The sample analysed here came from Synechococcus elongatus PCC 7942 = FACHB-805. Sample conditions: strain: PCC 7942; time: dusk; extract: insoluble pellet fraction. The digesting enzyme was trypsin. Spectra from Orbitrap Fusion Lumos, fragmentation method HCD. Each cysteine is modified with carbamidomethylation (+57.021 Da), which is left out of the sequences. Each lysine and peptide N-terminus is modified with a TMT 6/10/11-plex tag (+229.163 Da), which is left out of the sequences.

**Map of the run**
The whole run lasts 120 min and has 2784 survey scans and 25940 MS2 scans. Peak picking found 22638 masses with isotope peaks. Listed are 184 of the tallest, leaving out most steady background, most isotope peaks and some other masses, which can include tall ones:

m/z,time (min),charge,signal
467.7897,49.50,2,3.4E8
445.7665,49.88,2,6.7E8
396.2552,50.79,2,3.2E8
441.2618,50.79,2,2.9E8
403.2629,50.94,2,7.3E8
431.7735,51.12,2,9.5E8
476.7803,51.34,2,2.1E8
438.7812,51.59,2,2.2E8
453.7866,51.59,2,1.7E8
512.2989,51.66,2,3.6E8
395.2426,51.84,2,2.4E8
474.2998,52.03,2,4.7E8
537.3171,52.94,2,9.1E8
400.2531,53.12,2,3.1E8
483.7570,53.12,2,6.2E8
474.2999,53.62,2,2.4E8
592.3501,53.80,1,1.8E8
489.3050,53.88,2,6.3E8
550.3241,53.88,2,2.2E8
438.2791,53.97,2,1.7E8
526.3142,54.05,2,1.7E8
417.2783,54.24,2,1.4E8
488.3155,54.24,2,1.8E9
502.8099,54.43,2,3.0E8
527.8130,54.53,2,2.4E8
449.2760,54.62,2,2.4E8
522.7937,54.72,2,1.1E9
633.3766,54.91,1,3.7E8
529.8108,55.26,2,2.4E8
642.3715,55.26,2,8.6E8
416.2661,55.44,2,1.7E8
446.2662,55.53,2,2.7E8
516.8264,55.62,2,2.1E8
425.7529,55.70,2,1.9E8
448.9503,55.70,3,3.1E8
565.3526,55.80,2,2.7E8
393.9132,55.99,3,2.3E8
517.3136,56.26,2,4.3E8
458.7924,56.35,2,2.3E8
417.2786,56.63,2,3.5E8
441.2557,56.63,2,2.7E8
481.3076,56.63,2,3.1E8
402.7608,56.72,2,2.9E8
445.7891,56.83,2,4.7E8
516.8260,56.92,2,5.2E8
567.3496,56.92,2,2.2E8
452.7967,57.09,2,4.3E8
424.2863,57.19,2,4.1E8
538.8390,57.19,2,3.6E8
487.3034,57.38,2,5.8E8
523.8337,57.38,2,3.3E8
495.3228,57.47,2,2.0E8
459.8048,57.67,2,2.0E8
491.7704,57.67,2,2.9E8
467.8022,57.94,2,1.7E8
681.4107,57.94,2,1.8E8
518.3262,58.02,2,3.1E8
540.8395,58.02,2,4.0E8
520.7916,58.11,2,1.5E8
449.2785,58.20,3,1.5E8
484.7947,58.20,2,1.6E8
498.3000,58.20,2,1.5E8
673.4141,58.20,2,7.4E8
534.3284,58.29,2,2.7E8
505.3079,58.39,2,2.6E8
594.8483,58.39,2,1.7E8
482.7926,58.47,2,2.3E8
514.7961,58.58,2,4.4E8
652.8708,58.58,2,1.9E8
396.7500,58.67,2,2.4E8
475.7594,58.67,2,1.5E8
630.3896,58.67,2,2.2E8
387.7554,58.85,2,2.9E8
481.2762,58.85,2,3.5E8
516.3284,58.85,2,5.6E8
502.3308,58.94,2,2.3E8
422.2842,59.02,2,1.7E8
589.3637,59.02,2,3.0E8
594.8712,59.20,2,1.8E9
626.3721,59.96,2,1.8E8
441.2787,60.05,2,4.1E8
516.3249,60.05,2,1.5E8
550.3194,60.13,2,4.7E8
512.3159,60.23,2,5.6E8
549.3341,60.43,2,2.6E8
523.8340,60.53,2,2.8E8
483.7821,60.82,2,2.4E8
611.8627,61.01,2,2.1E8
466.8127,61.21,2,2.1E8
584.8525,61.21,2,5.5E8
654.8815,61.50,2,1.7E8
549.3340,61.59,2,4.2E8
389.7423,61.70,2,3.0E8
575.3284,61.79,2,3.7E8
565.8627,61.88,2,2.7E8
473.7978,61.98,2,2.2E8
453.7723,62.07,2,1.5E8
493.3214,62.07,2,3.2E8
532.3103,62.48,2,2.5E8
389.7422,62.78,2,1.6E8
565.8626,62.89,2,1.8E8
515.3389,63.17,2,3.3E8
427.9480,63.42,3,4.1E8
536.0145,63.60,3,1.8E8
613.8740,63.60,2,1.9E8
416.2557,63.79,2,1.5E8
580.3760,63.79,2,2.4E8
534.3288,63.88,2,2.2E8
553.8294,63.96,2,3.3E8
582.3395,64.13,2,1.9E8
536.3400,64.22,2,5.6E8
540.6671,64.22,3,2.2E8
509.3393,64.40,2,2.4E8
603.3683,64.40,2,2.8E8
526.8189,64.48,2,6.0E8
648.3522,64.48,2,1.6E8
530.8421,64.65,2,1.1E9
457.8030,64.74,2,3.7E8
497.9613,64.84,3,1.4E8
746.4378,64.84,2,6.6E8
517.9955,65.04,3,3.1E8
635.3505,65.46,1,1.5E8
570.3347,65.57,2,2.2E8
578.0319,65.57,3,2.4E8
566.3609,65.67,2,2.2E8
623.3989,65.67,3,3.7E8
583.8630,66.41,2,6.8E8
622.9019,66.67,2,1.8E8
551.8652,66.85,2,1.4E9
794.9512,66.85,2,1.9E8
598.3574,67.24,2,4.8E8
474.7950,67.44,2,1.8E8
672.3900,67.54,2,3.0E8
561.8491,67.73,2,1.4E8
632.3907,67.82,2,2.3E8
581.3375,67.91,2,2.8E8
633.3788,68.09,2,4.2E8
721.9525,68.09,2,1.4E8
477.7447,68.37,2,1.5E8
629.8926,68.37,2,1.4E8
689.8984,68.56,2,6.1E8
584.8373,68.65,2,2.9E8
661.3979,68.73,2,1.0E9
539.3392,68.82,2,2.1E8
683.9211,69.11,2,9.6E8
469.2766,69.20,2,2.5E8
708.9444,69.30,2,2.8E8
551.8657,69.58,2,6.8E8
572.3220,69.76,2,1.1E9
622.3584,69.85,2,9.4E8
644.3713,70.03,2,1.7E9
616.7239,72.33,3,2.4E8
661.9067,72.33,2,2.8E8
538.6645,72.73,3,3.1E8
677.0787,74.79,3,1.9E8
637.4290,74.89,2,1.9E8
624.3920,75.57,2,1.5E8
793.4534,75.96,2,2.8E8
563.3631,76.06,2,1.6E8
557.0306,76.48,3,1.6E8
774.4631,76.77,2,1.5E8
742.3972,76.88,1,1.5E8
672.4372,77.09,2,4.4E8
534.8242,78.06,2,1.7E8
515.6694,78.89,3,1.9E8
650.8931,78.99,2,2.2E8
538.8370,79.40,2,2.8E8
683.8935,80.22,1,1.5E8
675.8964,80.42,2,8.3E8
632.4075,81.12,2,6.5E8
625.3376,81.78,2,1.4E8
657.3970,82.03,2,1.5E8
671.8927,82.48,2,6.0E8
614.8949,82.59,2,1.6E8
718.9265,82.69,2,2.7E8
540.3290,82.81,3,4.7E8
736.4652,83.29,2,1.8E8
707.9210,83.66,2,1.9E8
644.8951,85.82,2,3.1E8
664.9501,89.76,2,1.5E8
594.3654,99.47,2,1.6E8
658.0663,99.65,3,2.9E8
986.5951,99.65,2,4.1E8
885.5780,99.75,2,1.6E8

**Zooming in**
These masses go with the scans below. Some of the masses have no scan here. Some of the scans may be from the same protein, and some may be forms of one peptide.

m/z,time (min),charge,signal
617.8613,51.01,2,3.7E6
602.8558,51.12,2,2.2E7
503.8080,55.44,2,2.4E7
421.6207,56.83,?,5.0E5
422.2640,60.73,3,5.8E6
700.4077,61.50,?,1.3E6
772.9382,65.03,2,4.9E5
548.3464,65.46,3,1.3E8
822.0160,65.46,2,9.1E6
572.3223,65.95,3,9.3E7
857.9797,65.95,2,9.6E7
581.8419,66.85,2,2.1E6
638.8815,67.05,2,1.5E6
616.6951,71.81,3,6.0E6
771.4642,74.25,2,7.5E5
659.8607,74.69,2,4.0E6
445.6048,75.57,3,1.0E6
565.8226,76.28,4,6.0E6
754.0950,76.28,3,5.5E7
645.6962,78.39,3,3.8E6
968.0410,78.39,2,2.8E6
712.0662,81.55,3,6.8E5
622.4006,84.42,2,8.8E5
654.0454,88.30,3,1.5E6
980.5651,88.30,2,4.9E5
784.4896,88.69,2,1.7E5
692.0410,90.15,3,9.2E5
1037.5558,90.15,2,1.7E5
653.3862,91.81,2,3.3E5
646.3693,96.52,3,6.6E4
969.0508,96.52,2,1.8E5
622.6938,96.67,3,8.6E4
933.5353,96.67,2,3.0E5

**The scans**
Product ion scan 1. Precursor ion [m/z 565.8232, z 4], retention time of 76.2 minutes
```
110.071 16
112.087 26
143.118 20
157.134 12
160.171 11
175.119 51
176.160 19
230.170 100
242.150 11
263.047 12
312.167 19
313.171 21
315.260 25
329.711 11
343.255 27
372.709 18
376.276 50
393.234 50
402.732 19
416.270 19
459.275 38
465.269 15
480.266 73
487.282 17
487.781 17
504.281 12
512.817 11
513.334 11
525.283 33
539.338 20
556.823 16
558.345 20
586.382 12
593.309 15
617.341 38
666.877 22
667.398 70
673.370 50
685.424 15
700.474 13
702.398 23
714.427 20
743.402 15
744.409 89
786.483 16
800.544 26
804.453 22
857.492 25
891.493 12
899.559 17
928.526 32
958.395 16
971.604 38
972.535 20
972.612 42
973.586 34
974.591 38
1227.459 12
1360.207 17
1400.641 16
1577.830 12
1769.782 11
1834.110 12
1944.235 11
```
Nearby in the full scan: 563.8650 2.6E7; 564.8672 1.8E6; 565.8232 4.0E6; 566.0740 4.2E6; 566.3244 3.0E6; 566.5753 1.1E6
Leading candidate: TQVDALAVAIGTSHGAYK
Posterior probability: 0.99
From: Fructose-1,6-bisphosphate aldolase (cbbA, Q8VW88)
Peak assignments: 376.28 y1 | 539.34 y2 | 667.40 y4 | 804.45 y5 | 402.73 y5^2 | 891.49 y6 | 525.28 y8^2 | 617.34 y10^2 | 666.88 y11^2 | 702.40 y12^2 | 459.28 b2 | 558.35 b3 | 673.37 b4 | 744.41 b5 | 857.49 b6 | 928.53 b7 | 242.15 int. AVA | 110.07 imm H | 230.17 tag ion

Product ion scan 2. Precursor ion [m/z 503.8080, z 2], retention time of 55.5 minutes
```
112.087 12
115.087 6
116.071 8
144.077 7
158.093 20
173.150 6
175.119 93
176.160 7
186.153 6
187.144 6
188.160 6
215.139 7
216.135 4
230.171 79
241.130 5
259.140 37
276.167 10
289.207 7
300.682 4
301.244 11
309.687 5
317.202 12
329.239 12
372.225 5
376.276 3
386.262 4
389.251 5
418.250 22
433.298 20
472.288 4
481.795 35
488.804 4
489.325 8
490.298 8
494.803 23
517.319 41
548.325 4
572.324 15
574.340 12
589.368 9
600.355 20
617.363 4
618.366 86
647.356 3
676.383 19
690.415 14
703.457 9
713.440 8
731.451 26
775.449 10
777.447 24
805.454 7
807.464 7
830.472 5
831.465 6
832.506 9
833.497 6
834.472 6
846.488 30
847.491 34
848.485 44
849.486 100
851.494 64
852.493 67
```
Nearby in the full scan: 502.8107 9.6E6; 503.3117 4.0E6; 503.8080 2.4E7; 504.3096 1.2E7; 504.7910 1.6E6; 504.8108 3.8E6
Leading candidate: STVTITR
Posterior probability: 0.99
From: Uncharacterized protein (SEA0044, Q8GIS8)
Peak assignments: 175.12 y1 | 276.17 y2 | 389.25 y3 | 490.30 y4 | 589.37 y5 | 690.42 y6 | 317.20 b1 | 418.25 b2 | 517.32 b3 | 618.37 b4 | 731.45 b5 | 832.51 b6 | 158.09 y1-17 | 259.14 y2-17 | 372.23 y3-17 | 472.29 y4-18 | 600.36 b4-18 | 713.44 b5-18 | 289.21 a1 | 489.33 a3 | 703.46 a5 | 494.80 p-18^2 | 187.14 int. TI-28 | 215.14 int. TI | 112.09 imm R-17 | 230.17 tag ion | 833.50 b6 isotope

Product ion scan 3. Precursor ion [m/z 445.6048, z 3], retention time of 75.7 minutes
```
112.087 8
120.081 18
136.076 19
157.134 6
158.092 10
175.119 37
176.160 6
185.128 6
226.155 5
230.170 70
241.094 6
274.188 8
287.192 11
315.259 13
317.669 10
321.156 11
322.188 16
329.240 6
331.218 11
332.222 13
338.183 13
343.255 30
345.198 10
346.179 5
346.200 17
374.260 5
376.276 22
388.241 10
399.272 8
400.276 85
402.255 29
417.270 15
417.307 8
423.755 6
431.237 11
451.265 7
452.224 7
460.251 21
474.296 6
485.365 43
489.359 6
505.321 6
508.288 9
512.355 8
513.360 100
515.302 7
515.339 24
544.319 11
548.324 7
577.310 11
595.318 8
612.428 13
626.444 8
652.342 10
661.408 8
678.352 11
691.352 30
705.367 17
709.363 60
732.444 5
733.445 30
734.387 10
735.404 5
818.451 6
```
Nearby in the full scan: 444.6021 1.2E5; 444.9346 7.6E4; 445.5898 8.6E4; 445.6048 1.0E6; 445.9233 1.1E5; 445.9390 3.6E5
Leading candidate: IGIIGGSGLYR
Posterior probability: 0.99
From: S-methyl-5'-thioadenosine phosphorylase (mtnP, Q31PR6)
Peak assignments: 175.12 y1 | 338.18 y2 | 451.27 y3 | 508.29 y4 | 595.32 y5 | 652.34 y6 | 709.36 y7 | 343.26 b1 | 400.28 b2 | 513.36 b3 | 626.44 b4 | 158.09 y1-17 | 321.16 y2-17 | 577.31 y5-18 | 317.67 y6-18^2 | 691.35 y7-18 | 346.18 y7-18^2 | 315.26 a1 | 485.37 a3 | 112.09 imm R-17 | 136.08 imm Y | 230.17 tag ion

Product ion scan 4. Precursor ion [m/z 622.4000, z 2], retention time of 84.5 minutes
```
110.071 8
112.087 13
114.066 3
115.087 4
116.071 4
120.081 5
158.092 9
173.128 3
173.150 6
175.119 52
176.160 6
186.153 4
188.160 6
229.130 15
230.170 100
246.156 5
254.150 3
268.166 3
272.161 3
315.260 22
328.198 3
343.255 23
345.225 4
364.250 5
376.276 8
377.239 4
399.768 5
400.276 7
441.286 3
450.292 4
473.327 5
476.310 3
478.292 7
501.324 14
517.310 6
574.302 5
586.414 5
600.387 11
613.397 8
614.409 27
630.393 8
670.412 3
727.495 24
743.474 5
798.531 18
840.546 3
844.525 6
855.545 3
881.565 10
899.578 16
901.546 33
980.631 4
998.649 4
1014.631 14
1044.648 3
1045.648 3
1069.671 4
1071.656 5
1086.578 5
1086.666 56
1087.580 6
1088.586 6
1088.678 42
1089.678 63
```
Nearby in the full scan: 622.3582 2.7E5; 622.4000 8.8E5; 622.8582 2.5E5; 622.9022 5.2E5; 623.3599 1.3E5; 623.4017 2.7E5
Leading candidate: LGTILATVAR
Posterior probability: 0.99
From: Flavoprotein (Synpcc7942_1810, Q31M79)
Peak assignments: 175.12 y1 | 246.16 y2 | 345.23 y3 | 517.31 y5 | 630.39 y6 | 743.47 y7 | 844.53 y8 | 901.55 y9 | 343.26 b1 | 400.28 b2 | 501.32 b3 | 614.41 b4 | 727.50 b5 | 798.53 b6 | 899.58 b7 | 998.65 b8 | 158.09 y1-17 | 229.13 y2-17 | 328.20 y3-17 | 881.57 b7-18 | 980.63 b8-18 | 315.26 a1 | 473.33 a3 | 586.41 a4 | 613.40 p-18^2 | 254.15 int. GTI-18 | 272.16 int. GTI | 112.09 imm R-17 | 230.17 tag ion

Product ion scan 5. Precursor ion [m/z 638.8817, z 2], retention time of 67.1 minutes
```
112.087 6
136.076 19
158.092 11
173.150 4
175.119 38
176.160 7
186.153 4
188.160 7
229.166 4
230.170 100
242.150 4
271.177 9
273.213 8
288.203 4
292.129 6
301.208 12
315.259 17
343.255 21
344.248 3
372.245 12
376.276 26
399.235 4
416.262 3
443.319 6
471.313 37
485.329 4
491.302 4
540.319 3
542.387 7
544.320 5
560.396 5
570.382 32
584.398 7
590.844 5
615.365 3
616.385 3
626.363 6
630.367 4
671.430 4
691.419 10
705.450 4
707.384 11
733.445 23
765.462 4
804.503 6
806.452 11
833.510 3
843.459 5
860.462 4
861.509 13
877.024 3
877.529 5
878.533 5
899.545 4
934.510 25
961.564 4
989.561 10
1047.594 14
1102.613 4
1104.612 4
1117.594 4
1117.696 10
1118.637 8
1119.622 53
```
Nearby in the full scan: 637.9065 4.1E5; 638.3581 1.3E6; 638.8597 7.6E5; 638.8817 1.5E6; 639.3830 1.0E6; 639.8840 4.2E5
Leading candidate: LQVYQQLR
Posterior probability: 0.99
From: Uncharacterized protein (Synpcc7942_0548, Q31QT9)
Peak assignments: 175.12 y1 | 288.20 y2 | 416.26 y3 | 544.32 y4 | 707.38 y5 | 806.45 y6 | 934.51 y7 | 343.26 b1 | 471.31 b2 | 570.38 b3 | 733.45 b4 | 861.51 b5 | 989.56 b6 | 158.09 y1-17 | 271.18 y2-17 | 399.24 y3-17 | 315.26 a1 | 443.32 a2 | 542.39 a3 | 705.45 a4 | 833.51 a5 | 961.56 a6 | 630.37 p-17^2 | 242.15 int. QL | 292.13 int. YQ | 112.09 imm R-17 | 136.08 imm Y | 230.17 tag ion

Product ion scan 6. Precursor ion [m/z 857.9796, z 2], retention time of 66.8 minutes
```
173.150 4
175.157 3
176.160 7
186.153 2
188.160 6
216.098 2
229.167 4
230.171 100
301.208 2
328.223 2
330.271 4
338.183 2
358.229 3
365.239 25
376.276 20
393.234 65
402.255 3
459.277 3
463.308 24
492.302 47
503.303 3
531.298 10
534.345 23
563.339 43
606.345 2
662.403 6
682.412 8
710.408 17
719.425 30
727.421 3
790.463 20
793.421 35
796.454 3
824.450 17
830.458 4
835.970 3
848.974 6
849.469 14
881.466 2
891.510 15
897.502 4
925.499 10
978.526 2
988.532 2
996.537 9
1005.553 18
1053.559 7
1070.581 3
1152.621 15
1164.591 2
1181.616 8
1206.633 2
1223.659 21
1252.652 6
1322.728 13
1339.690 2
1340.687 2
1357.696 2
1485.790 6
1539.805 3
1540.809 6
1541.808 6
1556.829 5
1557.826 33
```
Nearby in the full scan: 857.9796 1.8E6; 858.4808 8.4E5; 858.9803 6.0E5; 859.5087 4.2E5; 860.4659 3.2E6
Leading candidate: YVAFNTAGQASK
Posterior probability: 0.99
From: Fructose-1,6-bisphosphate aldolase (cbbA, Q8VW88)
Peak assignments: 376.28 y1 | 463.31 y2 | 534.35 y3 | 662.40 y4 | 719.43 y5 | 790.46 y6 | 891.51 y7 | 1005.55 y8 | 1152.62 y9 | 1223.66 y10 | 1322.73 y11 | 393.23 b1 | 492.30 b2 | 563.34 b3 | 710.41 b4 | 824.45 b5 | 925.50 b6 | 996.54 b7 | 1053.56 b8 | 1181.62 b9 | 1252.65 b10 | 1339.69 b11 | 988.53 y8-17 | 1206.63 y10-17 | 978.53 b7-18 | 1164.59 b9-17 | 365.24 a1 | 682.41 a4 | 796.45 a5 | 897.50 a6 | 848.97 p-18^2 | 849.47 p-17^2 | 216.10 int. NT | 230.17 tag ion | 1340.69 b11 isotope

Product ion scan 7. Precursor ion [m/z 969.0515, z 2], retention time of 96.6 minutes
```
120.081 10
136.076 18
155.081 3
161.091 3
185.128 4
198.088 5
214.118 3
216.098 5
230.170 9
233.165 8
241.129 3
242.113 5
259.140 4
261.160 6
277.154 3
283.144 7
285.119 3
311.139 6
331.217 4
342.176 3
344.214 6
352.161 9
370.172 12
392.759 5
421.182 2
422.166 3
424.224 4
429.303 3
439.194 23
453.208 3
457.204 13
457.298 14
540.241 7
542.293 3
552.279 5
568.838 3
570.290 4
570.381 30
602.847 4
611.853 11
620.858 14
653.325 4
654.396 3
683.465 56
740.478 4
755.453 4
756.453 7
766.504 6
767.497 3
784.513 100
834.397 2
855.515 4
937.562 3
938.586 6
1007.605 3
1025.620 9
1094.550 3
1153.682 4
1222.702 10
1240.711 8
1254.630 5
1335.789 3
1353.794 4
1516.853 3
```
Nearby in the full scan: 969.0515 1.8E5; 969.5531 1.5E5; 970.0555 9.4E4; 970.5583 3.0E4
Leading candidate: NILITPGSQSLYFLAA
Posterior probability: 0.99
From: Aminotransferase (Synpcc7942_2258, Q31KY1)
Peak assignments: 161.09 y2 | 1254.63 y12 | 344.21 b1 | 457.30 b2 | 570.38 b3 | 683.47 b4 | 784.51 b5 | 938.59 b7 | 1025.62 b8 | 1153.68 b9 | 1240.71 b10 | 1353.79 b11 | 1516.85 b12 | 766.50 b5-18 | 1007.61 b8-18 | 1222.70 b10-18 | 1335.79 b11-18 | 429.30 a2 | 155.08 int. PG | 185.13 int. LA | 198.09 int. SQ-18 | 216.10 int. SQ | 233.17 int. FL-28 | 242.11 int. PGS | 261.16 int. FL | 277.15 int. LY | 283.14 int. YF-28 | 311.14 int. YF | 370.17 int. PGSQ | 424.22 int. LYF | 457.20 int. PGSQS | 570.29 int. PGSQSL | 120.08 imm F | 136.08 imm Y | 230.17 tag ion | 767.50 b5-18 isotope

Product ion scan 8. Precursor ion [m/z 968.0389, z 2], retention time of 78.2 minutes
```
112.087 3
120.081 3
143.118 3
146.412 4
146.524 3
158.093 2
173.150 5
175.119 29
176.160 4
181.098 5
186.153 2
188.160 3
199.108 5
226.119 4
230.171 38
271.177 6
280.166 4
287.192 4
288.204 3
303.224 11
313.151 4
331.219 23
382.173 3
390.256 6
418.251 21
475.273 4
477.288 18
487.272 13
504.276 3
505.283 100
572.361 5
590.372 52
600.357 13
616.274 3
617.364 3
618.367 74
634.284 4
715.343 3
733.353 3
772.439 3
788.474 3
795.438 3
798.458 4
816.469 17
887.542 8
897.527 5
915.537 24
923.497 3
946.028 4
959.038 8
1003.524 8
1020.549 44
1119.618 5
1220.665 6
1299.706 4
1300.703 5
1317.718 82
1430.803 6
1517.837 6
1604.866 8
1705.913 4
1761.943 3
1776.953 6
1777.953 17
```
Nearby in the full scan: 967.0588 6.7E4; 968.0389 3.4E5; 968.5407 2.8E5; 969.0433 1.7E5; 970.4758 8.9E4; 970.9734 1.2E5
Leading candidate: TSSIPTVPGASSFSVLR
Posterior probability: 0.99
From: Uncharacterized protein (SEA0044, Q8GIS8)
Peak assignments: 175.12 y1 | 288.20 y2 | 795.44 y7 | 923.50 y9 | 1020.55 y10 | 1119.62 y11 | 1220.67 y12 | 1317.72 y13 | 1430.80 y14 | 1517.84 y15 | 1604.87 y16 | 331.22 b1 | 418.25 b2 | 505.28 b3 | 618.37 b4 | 816.47 b6 | 915.54 b7 | 158.09 y1-17 | 271.18 y2-17 | 1003.52 y10-17 | 1299.71 y13-18 | 1300.70 y13-17 | 487.27 b3-18 | 600.36 b4-18 | 798.46 b6-18 | 897.53 b7-18 | 303.22 a1 | 390.26 a2 | 477.29 a3 | 590.37 a4 | 788.47 a6 | 887.54 a7 | 959.04 p-18^2 | 181.10 int. PT-18 | 199.11 int. PT | 226.12 int. PGA | 313.15 int. PGAS | 112.09 imm R-17 | 120.08 imm F | 230.17 tag ion

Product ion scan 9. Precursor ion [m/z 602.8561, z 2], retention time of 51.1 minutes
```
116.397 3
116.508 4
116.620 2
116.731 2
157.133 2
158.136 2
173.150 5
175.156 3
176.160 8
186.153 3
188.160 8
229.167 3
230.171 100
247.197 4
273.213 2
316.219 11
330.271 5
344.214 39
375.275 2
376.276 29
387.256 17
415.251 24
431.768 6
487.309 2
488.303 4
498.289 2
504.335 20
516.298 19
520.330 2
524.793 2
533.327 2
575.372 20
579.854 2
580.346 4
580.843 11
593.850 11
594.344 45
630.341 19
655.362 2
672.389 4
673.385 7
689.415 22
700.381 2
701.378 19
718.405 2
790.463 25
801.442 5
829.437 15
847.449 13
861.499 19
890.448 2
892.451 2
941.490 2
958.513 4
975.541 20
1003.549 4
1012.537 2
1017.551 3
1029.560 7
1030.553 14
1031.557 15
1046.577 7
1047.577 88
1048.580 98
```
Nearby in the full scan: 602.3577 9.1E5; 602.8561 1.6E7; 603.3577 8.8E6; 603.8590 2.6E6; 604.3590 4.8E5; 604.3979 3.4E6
Leading candidate: NATNAQK
Posterior probability: 0.99
From: S-methyl-5'-thioadenosine phosphorylase (mtnP, Q31PR6)
Peak assignments: 376.28 y1 | 504.34 y2 | 575.37 y3 | 689.42 y4 | 790.46 y5 | 861.50 y6 | 344.21 b1 | 415.25 b2 | 516.30 b3 | 630.34 b4 | 701.38 b5 | 829.44 b6 | 487.31 y2-17 | 672.39 y4-17 | 498.29 b3-18 | 316.22 a1 | 387.26 a2 | 488.30 a3 | 673.39 a5 | 801.44 a6 | 593.85 p-18^2 | 594.34 p-17^2 | 230.17 tag ion

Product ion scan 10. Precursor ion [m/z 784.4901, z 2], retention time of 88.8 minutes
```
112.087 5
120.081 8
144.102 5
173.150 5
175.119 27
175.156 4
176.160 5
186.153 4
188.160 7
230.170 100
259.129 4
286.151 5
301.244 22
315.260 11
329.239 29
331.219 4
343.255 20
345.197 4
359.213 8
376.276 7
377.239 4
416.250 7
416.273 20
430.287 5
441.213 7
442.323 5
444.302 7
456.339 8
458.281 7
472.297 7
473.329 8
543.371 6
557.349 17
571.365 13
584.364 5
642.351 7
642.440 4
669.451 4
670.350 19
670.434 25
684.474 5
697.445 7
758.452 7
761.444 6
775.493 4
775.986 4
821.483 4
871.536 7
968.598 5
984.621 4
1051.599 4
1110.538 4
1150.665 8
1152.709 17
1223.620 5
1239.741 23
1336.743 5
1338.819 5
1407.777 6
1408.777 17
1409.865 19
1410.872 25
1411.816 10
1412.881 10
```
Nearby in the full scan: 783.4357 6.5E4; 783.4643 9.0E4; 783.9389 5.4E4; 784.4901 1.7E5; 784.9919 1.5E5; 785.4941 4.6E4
Leading candidate: VSPALLGTILAQR
Posterior probability: 0.99
From: Adenylate/guanylate cyclase (Synpcc7942_2195, Q31L44)
Peak assignments: 175.12 y1 | 758.45 y7 | 871.54 y8 | 984.62 y9 | 1152.71 y11 | 1239.74 y12 | 329.24 b1 | 416.27 b2 | 584.36 b4 | 697.45 b5 | 968.60 b8 | 286.15 y2-17 | 301.24 a1 | 669.45 a5 | 112.09 imm R-17 | 230.17 tag ion

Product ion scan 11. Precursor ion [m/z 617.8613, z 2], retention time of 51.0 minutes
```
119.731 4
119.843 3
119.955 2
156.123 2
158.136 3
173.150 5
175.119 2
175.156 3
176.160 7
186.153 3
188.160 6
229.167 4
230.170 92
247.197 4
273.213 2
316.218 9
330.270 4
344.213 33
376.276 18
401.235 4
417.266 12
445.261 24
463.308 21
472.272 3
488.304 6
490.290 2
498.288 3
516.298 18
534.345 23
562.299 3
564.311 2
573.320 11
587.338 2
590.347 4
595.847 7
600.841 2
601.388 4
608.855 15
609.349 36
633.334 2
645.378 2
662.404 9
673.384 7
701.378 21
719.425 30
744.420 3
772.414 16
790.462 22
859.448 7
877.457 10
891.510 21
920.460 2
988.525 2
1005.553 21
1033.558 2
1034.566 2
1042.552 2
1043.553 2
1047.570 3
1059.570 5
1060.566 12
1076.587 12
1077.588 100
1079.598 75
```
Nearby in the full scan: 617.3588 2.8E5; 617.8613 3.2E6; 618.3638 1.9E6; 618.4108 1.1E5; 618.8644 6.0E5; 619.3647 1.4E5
Against scan 6, the neutral mass is about 480.24 Da lighter. Recurring here: that scan's y1, y2, y3, y4, y5, y6 and y7. Moved by the same mass: that scan's b5 to 344.21 (b1 here), b6 to 445.26 (b2 here), b7 to 516.30 (b3 here), b8 to 573.32 (b4 here), b9 to 701.38 (b5 here).
Leading candidate: NTAGQASK
Posterior probability: 0.99
From: Fructose-1,6-bisphosphate aldolase (cbbA, Q8VW88)
Peak assignments: 376.28 y1 | 463.31 y2 | 534.35 y3 | 662.40 y4 | 719.43 y5 | 790.46 y6 | 891.51 y7 | 344.21 b1 | 445.26 b2 | 516.30 b3 | 573.32 b4 | 701.38 b5 | 772.41 b6 | 859.45 b7 | 645.38 y4-17 | 498.29 b3-18 | 316.22 a1 | 417.27 a2 | 488.30 a3 | 673.38 a5 | 744.42 a6 | 608.86 p-18^2 | 609.35 p-17^2 | 230.17 tag ion

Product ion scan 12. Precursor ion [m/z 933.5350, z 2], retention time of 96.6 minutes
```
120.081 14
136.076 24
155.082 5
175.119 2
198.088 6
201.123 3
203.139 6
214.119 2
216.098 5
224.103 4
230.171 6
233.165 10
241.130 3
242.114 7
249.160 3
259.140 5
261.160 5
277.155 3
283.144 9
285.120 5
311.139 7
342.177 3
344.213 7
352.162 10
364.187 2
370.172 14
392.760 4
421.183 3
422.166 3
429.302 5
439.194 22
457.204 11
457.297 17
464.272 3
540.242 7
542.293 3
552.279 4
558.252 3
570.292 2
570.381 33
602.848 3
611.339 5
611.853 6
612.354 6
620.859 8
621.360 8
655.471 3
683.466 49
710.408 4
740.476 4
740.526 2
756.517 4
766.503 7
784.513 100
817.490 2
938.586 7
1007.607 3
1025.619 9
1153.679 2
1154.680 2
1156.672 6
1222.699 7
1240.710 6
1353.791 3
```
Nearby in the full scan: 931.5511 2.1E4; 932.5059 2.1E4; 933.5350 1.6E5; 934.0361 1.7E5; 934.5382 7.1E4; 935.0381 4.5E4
Against scan 7, this peptide measures about 71.03 Da lighter. Shared peaks include that scan's b3, b4, b5, b7, b8, b9, b10 and b11.
Leading candidate: NILITPGSQSLYFLA
Posterior probability: 0.99
From: Aminotransferase (Synpcc7942_2258, Q31KY1)
Peak assignments: 203.14 y2 | 344.21 b1 | 457.30 b2 | 570.38 b3 | 683.47 b4 | 784.51 b5 | 938.59 b7 | 1025.62 b8 | 1153.68 b9 | 1240.71 b10 | 1353.79 b11 | 766.50 b5-18 | 1007.61 b8-18 | 1222.70 b10-18 | 429.30 a2 | 655.47 a4 | 756.52 a5 | 155.08 int. PG | 198.09 int. SQ-18 | 201.12 int. SL | 216.10 int. SQ | 224.10 int. PGS-18 | 233.17 int. FL-28 | 242.11 int. PGS | 249.16 int. LY-28 | 261.16 int. FL | 277.16 int. LY | 283.14 int. YF-28 | 311.14 int. YF | 364.19 int. SLY | 370.17 int. PGSQ | 457.20 int. PGSQS | 570.29 int. PGSQSL | 120.08 imm F | 136.08 imm Y | 230.17 tag ion | 1154.68 b9 isotope

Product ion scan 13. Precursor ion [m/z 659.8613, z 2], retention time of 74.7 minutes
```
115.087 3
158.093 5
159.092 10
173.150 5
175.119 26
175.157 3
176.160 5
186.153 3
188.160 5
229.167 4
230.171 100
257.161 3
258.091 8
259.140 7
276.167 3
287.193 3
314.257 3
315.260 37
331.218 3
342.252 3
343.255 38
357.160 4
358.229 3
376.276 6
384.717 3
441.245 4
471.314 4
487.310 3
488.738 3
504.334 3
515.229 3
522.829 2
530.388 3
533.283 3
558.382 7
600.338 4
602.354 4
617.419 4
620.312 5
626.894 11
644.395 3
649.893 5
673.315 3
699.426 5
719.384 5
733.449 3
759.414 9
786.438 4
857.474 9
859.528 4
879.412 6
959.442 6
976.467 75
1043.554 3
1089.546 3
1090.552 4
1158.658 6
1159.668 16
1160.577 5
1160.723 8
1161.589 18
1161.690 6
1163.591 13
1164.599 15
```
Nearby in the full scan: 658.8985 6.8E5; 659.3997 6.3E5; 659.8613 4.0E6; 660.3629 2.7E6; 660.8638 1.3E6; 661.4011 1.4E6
Leading candidate: IPCVSAWTR
Posterior probability: 0.99
From: SqdB (sqdB, Q54734)
Peak assignments: 175.12 y1 | 276.17 y2 | 533.28 y4 | 620.31 y5 | 719.38 y6 | 879.41 y7 | 976.47 y8 | 488.74 y8^2 | 343.26 b1 | 600.34 b3 | 786.44 b5 | 857.47 b6 | 1043.55 b7 | 158.09 y1-17 | 259.14 y2-17 | 959.44 y8-17 | 315.26 a1 | 258.09 int. PC | 357.16 int. PCV | 515.23 int. PCVSA | 159.09 imm W | 230.17 tag ion
Further peaks fit a co-eluting peptide: GALIDIGAK/2 at m/z 658.42, with 358.23 b2 | 376.28 y1 | 471.31 b3 | 504.33 y3 | 617.42 y4 | 699.43 b5

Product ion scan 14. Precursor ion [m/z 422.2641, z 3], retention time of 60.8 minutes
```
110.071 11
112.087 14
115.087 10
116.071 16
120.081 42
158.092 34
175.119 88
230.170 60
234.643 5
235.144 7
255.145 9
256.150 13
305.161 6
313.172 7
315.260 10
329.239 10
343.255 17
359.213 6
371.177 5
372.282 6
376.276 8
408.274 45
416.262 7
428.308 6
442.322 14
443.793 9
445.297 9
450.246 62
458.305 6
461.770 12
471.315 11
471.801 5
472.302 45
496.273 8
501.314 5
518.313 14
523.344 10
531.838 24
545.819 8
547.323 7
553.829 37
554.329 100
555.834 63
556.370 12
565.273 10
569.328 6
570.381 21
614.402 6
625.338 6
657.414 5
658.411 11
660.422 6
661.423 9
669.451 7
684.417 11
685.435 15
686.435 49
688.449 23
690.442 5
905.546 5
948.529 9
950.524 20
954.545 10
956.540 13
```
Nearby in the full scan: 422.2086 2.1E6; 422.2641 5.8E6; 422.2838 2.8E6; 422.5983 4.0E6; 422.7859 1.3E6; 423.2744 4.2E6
Leading candidate: LKDAGFR
Posterior probability: 0.99
From: Flavoprotein (Synpcc7942_1810, Q31M79)
Peak assignments: 175.12 y1 | 450.25 y4 | 565.27 y5 | 461.77 y6^2 | 343.26 b1 | 408.27 b3^2 | 443.79 b4^2 | 472.30 b5^2 | 158.09 y1-17 | 305.16 y2-17 | 315.26 a1 | 416.26 p-18^3 | 112.09 imm R-17 | 120.08 imm F | 230.17 tag ion

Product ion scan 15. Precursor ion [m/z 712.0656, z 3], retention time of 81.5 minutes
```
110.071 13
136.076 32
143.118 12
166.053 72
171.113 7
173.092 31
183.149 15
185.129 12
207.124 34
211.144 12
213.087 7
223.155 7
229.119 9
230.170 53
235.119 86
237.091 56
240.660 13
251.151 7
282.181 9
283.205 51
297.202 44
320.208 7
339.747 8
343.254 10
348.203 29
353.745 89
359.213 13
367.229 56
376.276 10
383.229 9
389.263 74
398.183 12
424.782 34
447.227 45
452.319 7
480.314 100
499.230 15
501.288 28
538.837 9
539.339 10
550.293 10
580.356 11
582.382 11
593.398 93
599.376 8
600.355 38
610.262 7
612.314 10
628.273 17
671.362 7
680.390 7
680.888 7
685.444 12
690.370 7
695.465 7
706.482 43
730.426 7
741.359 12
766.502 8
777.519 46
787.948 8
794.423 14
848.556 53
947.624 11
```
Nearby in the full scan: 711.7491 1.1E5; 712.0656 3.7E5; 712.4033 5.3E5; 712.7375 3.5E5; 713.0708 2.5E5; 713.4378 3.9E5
Leading candidate: HLILAAVETYPHIPIAM[Oxidation]
Posterior probability: 0.90
From: Fructose-1,6-bisphosphate aldolase (cbbA, Q8VW88)
Peak assignments: 166.05 y1 | 237.09 y2 | 447.23 y4 | 794.42 y7 | 367.23 b1 | 480.31 b2 | 240.66 b2^2 | 593.40 b3 | 297.20 b3^2 | 706.48 b4 | 353.75 b4^2 | 777.52 b5 | 389.26 b5^2 | 848.56 b6 | 424.78 b6^2 | 947.62 b7 | 538.84 b8^2 | 787.95 b12^2 | 173.09 y2-64 | 383.23 y4-64 | 730.43 y7-64 | 580.36 b9-18^2 | 452.32 a2 | 143.12 int. AV-28 | 171.11 int. AV | 183.15 int. IP-28 | 185.13 int. LA | 207.12 int. PH-28 | 211.14 int. IP | 223.16 int. HI-28 | 229.12 int. VE | 235.12 int. PH | 251.15 int. HI | 282.18 int. PIA | 348.20 int. PHI | 398.18 int. YPH | 499.23 int. TYPH | 110.07 imm H | 136.08 imm Y | 230.17 tag ion | 539.34 b8^2 isotope

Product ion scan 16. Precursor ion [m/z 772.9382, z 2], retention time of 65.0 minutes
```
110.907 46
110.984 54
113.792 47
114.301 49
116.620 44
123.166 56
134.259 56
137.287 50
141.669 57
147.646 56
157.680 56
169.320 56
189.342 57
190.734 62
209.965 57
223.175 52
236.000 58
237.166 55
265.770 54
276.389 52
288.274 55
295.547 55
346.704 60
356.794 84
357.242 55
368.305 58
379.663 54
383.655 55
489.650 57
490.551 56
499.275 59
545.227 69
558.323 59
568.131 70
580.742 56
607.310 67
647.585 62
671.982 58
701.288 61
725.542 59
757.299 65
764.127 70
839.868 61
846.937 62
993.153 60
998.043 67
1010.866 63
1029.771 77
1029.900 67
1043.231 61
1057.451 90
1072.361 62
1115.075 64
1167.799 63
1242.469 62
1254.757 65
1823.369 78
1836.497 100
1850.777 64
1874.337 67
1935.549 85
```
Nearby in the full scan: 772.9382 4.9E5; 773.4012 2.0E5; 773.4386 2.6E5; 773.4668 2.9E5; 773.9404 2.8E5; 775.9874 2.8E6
Leading candidate: no peptide assigned

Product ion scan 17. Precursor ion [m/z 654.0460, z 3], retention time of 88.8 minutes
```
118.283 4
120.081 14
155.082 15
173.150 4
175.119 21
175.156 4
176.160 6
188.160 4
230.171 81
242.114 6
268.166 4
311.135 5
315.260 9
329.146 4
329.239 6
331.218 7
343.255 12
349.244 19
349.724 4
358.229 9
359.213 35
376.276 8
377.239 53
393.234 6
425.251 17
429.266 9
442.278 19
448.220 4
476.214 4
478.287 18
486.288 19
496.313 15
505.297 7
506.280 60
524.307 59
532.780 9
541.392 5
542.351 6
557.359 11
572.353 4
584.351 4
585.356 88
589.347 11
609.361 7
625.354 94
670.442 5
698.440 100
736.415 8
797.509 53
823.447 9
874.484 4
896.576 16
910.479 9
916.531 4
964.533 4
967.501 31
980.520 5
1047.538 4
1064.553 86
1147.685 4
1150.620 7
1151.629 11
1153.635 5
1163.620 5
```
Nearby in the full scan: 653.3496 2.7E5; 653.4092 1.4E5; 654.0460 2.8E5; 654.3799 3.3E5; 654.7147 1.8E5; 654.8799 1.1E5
Leading candidate: QAGVIVVPGSSFFPGLR
Posterior probability: 0.99
From: Aminotransferase (Synpcc7942_2258, Q31KY1)
Peak assignments: 175.12 y1 | 442.28 y4 | 589.35 y5 | 736.42 y6 | 823.45 y7 | 910.48 y8 | 967.50 y9 | 1064.55 y10 | 532.78 y10^2 | 1163.62 y11 | 358.23 b1 | 429.27 b2 | 486.29 b3 | 585.36 b4 | 698.44 b5 | 797.51 b6 | 896.58 b7 | 425.25 y4-17 | 557.36 a4 | 670.44 a5 | 155.08 int. PG | 242.11 int. PGS | 268.17 int. PGL | 329.15 int. PGSS | 476.21 int. PGSSF | 120.08 imm F | 230.17 tag ion

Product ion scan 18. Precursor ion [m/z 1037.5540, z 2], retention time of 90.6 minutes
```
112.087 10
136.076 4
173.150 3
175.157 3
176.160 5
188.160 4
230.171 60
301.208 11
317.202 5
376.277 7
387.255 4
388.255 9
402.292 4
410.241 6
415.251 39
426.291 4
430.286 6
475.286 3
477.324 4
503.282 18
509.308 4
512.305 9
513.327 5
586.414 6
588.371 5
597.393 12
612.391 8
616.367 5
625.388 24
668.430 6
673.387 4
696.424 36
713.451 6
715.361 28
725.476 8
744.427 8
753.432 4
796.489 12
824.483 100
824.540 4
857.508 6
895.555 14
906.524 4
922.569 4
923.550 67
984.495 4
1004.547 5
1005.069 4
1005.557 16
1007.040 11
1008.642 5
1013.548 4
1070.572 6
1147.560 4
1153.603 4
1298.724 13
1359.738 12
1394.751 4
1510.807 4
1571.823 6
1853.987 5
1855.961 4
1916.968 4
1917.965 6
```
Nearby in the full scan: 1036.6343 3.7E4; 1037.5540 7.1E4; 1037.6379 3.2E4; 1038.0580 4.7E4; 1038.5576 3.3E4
Leading candidate: SLWGALM[Oxidation]GPYEFTK
Posterior probability: 0.90
From: Chromophore lyase CpcT/CpeT (cpcT, Q31Q65)
Peak assignments: 376.28 y1 | 477.32 y2 | 753.43 y4 | 1013.55 y6 | 1070.57 y7 | 317.20 b1 | 430.29 b2 | 616.37 b3 | 673.39 b4 | 744.43 b5 | 857.51 b6 | 1004.55 b7 | 1153.60 y8-64 | 1394.75 y11-64 | 402.29 a2 | 588.37 a3 | 1005.56 p-64^2 | 136.08 imm Y | 230.17 tag ion

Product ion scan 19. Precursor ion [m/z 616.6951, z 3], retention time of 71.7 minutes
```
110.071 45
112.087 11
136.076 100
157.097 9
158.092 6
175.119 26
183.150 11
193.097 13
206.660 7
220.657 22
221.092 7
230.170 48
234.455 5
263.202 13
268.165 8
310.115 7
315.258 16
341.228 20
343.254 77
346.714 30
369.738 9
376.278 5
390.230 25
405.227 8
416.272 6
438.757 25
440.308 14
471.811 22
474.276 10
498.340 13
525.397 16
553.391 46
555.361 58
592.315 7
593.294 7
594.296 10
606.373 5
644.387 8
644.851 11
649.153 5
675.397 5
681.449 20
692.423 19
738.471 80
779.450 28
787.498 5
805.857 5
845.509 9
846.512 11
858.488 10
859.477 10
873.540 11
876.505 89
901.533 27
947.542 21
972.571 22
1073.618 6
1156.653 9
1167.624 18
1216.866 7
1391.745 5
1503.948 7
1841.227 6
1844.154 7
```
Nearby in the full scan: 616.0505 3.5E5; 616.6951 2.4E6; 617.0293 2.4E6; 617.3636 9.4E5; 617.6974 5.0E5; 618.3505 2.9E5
Leading candidate: LPIQGYAPSHGPLIR
Posterior probability: 0.99
From: Flavoprotein (Synpcc7942_1810, Q31M79)
Peak assignments: 175.12 y1 | 498.34 y4 | 555.36 y5 | 692.42 y6 | 346.71 y6^2 | 779.45 y7 | 390.23 y7^2 | 876.51 y8 | 438.76 y8^2 | 947.54 y9 | 474.28 y9^2 | 1167.62 y11 | 343.25 b1 | 440.31 b2 | 553.39 b3 | 681.45 b4 | 738.47 b5 | 901.53 b6 | 972.57 b7 | 1156.65 b9 | 158.09 y1-17 | 675.40 y6-17 | 858.49 y8-18 | 859.48 y8-17 | 1391.75 y13-17 | 315.26 a1 | 525.40 a3 | 873.54 a6 | 193.10 int. GY-28 | 221.09 int. GY | 268.17 int. GPL | 405.23 int. HGPL | 110.07 imm H | 112.09 imm R-17 | 136.08 imm Y | 230.17 tag ion

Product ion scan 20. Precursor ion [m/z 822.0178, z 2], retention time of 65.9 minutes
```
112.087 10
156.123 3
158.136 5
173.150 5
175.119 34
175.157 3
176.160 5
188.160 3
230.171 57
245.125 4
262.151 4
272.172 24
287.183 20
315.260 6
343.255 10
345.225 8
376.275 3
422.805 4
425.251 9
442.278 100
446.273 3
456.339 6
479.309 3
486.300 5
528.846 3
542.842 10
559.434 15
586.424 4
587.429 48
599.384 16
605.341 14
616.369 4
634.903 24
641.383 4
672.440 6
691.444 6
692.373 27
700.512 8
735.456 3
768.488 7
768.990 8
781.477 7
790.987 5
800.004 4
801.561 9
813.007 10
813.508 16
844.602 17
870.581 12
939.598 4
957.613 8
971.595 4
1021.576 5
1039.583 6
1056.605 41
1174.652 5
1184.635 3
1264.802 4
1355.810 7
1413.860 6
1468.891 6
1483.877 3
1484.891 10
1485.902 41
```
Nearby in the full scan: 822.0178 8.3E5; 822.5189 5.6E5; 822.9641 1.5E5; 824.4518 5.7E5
Leading candidate: KPTGEILAISR
Posterior probability: 0.99
From: Fructose-1,6-bisphosphate aldolase (cbbA, Q8VW88)
Peak assignments: 175.12 y1 | 262.15 y2 | 446.27 y4 | 672.44 y6 | 1056.61 y10 | 587.43 b1 | 971.60 b5 | 486.30 b5^2 | 542.84 b6^2 | 599.38 b7^2 | 634.90 b8^2 | 691.44 b9^2 | 245.13 y2-17 | 1039.58 y10-17 | 559.43 a1 | 813.01 p-18^2 | 813.51 p-17^2 | 112.09 imm R-17 | 230.17 tag ion

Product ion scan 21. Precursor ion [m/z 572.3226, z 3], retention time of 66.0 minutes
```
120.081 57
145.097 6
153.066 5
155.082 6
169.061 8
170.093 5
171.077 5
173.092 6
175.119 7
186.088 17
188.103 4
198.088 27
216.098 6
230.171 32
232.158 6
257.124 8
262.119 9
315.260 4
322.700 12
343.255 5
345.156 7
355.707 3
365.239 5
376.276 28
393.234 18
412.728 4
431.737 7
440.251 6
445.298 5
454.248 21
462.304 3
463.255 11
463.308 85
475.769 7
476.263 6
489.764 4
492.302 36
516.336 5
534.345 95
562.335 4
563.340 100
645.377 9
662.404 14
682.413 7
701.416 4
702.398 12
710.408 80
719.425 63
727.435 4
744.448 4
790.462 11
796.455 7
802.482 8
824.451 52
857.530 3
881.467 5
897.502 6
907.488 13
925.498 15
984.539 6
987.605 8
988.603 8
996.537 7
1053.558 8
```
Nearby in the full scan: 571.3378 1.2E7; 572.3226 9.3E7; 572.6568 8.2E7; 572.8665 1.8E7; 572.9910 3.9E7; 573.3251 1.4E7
The same neutral mass as scan 6, in a different charge state. Recurring here: scan 6's b7, b8, y1, y2, y3, y4, y5 and y6.
Leading candidate: YVAFNTAGQASK
Posterior probability: 0.99
From: Fructose-1,6-bisphosphate aldolase (cbbA, Q8VW88)
Peak assignments: 376.28 y1 | 463.31 y2 | 232.16 y2^2 | 534.35 y3 | 662.40 y4 | 719.43 y5 | 790.46 y6 | 393.23 b1 | 492.30 b2 | 563.34 b3 | 710.41 b4 | 824.45 b5 | 925.50 b6 | 996.54 b7 | 1053.56 b8 | 445.30 y2-18 | 516.34 y3-18 | 645.38 y4-17 | 322.70 y4-18^2 | 701.42 y5-18 | 702.40 y5-17 | 907.49 b6-18 | 365.24 a1 | 682.41 a4 | 796.46 a5 | 897.50 a6 | 145.10 int. TA-28 | 155.08 int. TA-18 | 173.09 int. TA | 186.09 int. GQ | 188.10 int. NT-28 | 198.09 int. NT-18 | 216.10 int. NT | 257.12 int. AGQ | 262.12 int. FN | 120.08 imm F | 230.17 tag ion

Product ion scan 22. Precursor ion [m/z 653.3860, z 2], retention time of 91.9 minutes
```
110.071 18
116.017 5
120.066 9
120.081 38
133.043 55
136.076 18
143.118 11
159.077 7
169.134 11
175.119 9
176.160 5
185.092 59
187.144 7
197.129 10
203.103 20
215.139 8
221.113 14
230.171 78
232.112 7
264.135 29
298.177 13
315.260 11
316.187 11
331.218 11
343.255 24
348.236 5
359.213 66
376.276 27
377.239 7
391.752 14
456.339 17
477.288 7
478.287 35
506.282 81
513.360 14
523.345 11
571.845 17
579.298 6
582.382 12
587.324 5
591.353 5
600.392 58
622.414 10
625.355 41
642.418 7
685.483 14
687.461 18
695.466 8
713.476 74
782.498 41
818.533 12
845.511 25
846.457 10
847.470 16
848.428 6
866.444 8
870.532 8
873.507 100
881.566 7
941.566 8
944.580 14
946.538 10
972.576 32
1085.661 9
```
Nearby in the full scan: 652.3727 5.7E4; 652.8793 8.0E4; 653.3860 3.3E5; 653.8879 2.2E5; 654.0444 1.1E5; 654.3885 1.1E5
Leading candidate: ILGSLCVLTT
Posterior probability: 0.99
From: Flavoprotein (Synpcc7942_1810, Q31M79)
Peak assignments: 120.07 y1 | 221.11 y2 | 343.26 b1 | 456.34 b2 | 513.36 b3 | 600.39 b4 | 713.48 b5 | 873.51 b6 | 972.58 b7 | 1085.66 b8 | 203.10 y2-18 | 316.19 y3-18 | 582.38 b4-18 | 695.47 b5-18 | 315.26 a1 | 685.48 a5 | 845.51 a6 | 944.58 a7 | 133.04 imm C(cam) | 230.17 tag ion

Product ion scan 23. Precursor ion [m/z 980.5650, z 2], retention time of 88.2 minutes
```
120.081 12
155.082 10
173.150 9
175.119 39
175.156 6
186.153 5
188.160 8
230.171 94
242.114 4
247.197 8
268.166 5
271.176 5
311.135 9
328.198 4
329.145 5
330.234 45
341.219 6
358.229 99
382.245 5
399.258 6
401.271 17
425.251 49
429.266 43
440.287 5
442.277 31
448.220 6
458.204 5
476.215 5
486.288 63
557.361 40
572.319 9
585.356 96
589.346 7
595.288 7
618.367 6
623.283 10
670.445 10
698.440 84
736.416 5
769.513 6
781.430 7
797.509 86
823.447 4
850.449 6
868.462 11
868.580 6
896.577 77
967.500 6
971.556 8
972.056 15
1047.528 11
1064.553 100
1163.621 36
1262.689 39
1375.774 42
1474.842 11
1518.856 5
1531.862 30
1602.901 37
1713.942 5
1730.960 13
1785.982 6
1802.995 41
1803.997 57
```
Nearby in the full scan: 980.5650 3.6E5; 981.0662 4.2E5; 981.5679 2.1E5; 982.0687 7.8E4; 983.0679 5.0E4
The same neutral mass as scan 17, at another charge. Shared peaks include that scan's y1, y4, y5, y6, y7, y9, y10 and y11.
Leading candidate: QAGVIVVPGSSFFPGLR
Posterior probability: 0.99
From: Aminotransferase (Synpcc7942_2258, Q31KY1)
Peak assignments: 175.12 y1 | 442.28 y4 | 589.35 y5 | 736.42 y6 | 823.45 y7 | 967.50 y9 | 1064.55 y10 | 1163.62 y11 | 1262.69 y12 | 1375.77 y13 | 1474.84 y14 | 1531.86 y15 | 1602.90 y16 | 358.23 b1 | 429.27 b2 | 486.29 b3 | 585.36 b4 | 698.44 b5 | 797.51 b6 | 896.58 b7 | 1518.86 b13 | 271.18 y2-17 | 328.20 y3-17 | 425.25 y4-17 | 572.32 y5-17 | 1047.53 y10-17 | 330.23 a1 | 401.27 a2 | 557.36 a4 | 670.45 a5 | 769.51 a6 | 868.58 a7 | 971.56 p-18^2 | 972.06 p-17^2 | 155.08 int. PG | 242.11 int. PGS | 268.17 int. PGL | 329.15 int. PGSS | 341.22 int. AGVI | 476.22 int. PGSSF | 623.28 int. PGSSFF | 120.08 imm F | 230.17 tag ion

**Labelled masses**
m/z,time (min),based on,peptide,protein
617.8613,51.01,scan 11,NTAGQASK,cbbA
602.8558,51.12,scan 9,NATNAQK,mtnP
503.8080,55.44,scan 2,STVTITR,Uncharacterized protein (Q8GIS8)
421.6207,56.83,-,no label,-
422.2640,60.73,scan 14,LKDAGFR,Flavoprotein (Q31M79)
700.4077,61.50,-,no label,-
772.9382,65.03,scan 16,no label,-
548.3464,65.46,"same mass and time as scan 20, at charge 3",KPTGEILAISR,cbbA
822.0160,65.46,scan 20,KPTGEILAISR,cbbA
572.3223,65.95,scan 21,YVAFNTAGQASK,cbbA
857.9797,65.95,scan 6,YVAFNTAGQASK,cbbA
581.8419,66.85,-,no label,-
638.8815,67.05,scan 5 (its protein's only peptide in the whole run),LQVYQQLR,Uncharacterized protein (Q31QT9) (rests on one peptide)
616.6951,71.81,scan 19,LPIQGYAPSHGPLIR,Flavoprotein (Q31M79)
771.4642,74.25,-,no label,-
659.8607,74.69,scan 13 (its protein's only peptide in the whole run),IPCVSAWTR,sqdB (rests on one peptide)
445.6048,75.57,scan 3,IGIIGGSGLYR,mtnP
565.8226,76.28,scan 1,TQVDALAVAIGTSHGAYK,cbbA
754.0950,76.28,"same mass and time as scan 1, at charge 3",TQVDALAVAIGTSHGAYK,cbbA
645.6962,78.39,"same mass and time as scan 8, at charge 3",TSSIPTVPGASSFSVLR,Uncharacterized protein (Q8GIS8)
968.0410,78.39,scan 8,TSSIPTVPGASSFSVLR,Uncharacterized protein (Q8GIS8)
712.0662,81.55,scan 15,HLILAAVETYPHIPIAM[Oxidation],cbbA
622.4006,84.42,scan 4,LGTILATVAR,Flavoprotein (Q31M79)
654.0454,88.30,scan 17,QAGVIVVPGSSFFPGLR,Aminotransferase (Q31KY1)
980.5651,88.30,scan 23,QAGVIVVPGSSFFPGLR,Aminotransferase (Q31KY1)
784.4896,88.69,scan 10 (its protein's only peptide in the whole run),VSPALLGTILAQR,Adenylate/guanylate cyclase (Q31L44) (rests on one peptide)
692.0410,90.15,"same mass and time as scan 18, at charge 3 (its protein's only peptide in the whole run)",SLWGALM[Oxidation]GPYEFTK,cpcT (rests on one peptide)
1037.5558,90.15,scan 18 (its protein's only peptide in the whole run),SLWGALM[Oxidation]GPYEFTK,cpcT (rests on one peptide)
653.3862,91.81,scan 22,ILGSLCVLTT,Flavoprotein (Q31M79)
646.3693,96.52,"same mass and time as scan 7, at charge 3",NILITPGSQSLYFLAA,Aminotransferase (Q31KY1)
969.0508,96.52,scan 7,NILITPGSQSLYFLAA,Aminotransferase (Q31KY1)
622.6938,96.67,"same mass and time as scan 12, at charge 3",NILITPGSQSLYFLA,Aminotransferase (Q31KY1)
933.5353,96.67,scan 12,NILITPGSQSLYFLA,Aminotransferase (Q31KY1)

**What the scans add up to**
- Scans 1, 6, 11, 15, 20 and 21: 5 peptides of Fructose-1,6-bisphosphate aldolase (cbbA, Q8VW88). These scans cover residues 64-80, 185-202, 206-216 and 320-331 of its 357 residues.
- Scans 2 and 8: 2 peptides of Uncharacterized protein (SEA0044, Q8GIS8). These scans cover residues 144-167 of its 197 residues.
- Scans 3 and 9: 2 peptides of S-methyl-5'-thioadenosine phosphorylase (mtnP, Q31PR6). These scans cover residues 6-16 and 235-241 of its 291 residues.
- Scans 4, 14, 19 and 22: 4 peptides of Flavoprotein (Synpcc7942_1810, Q31M79). These scans cover residues 229-243, 338-347, 371-377 and 438-447 of its 584 residues.
- Scans 7, 12, 17 and 23: 3 peptides of Aminotransferase (Synpcc7942_2258, Q31KY1). These scans cover residues 105-120 and 368-384 of its 427 residues.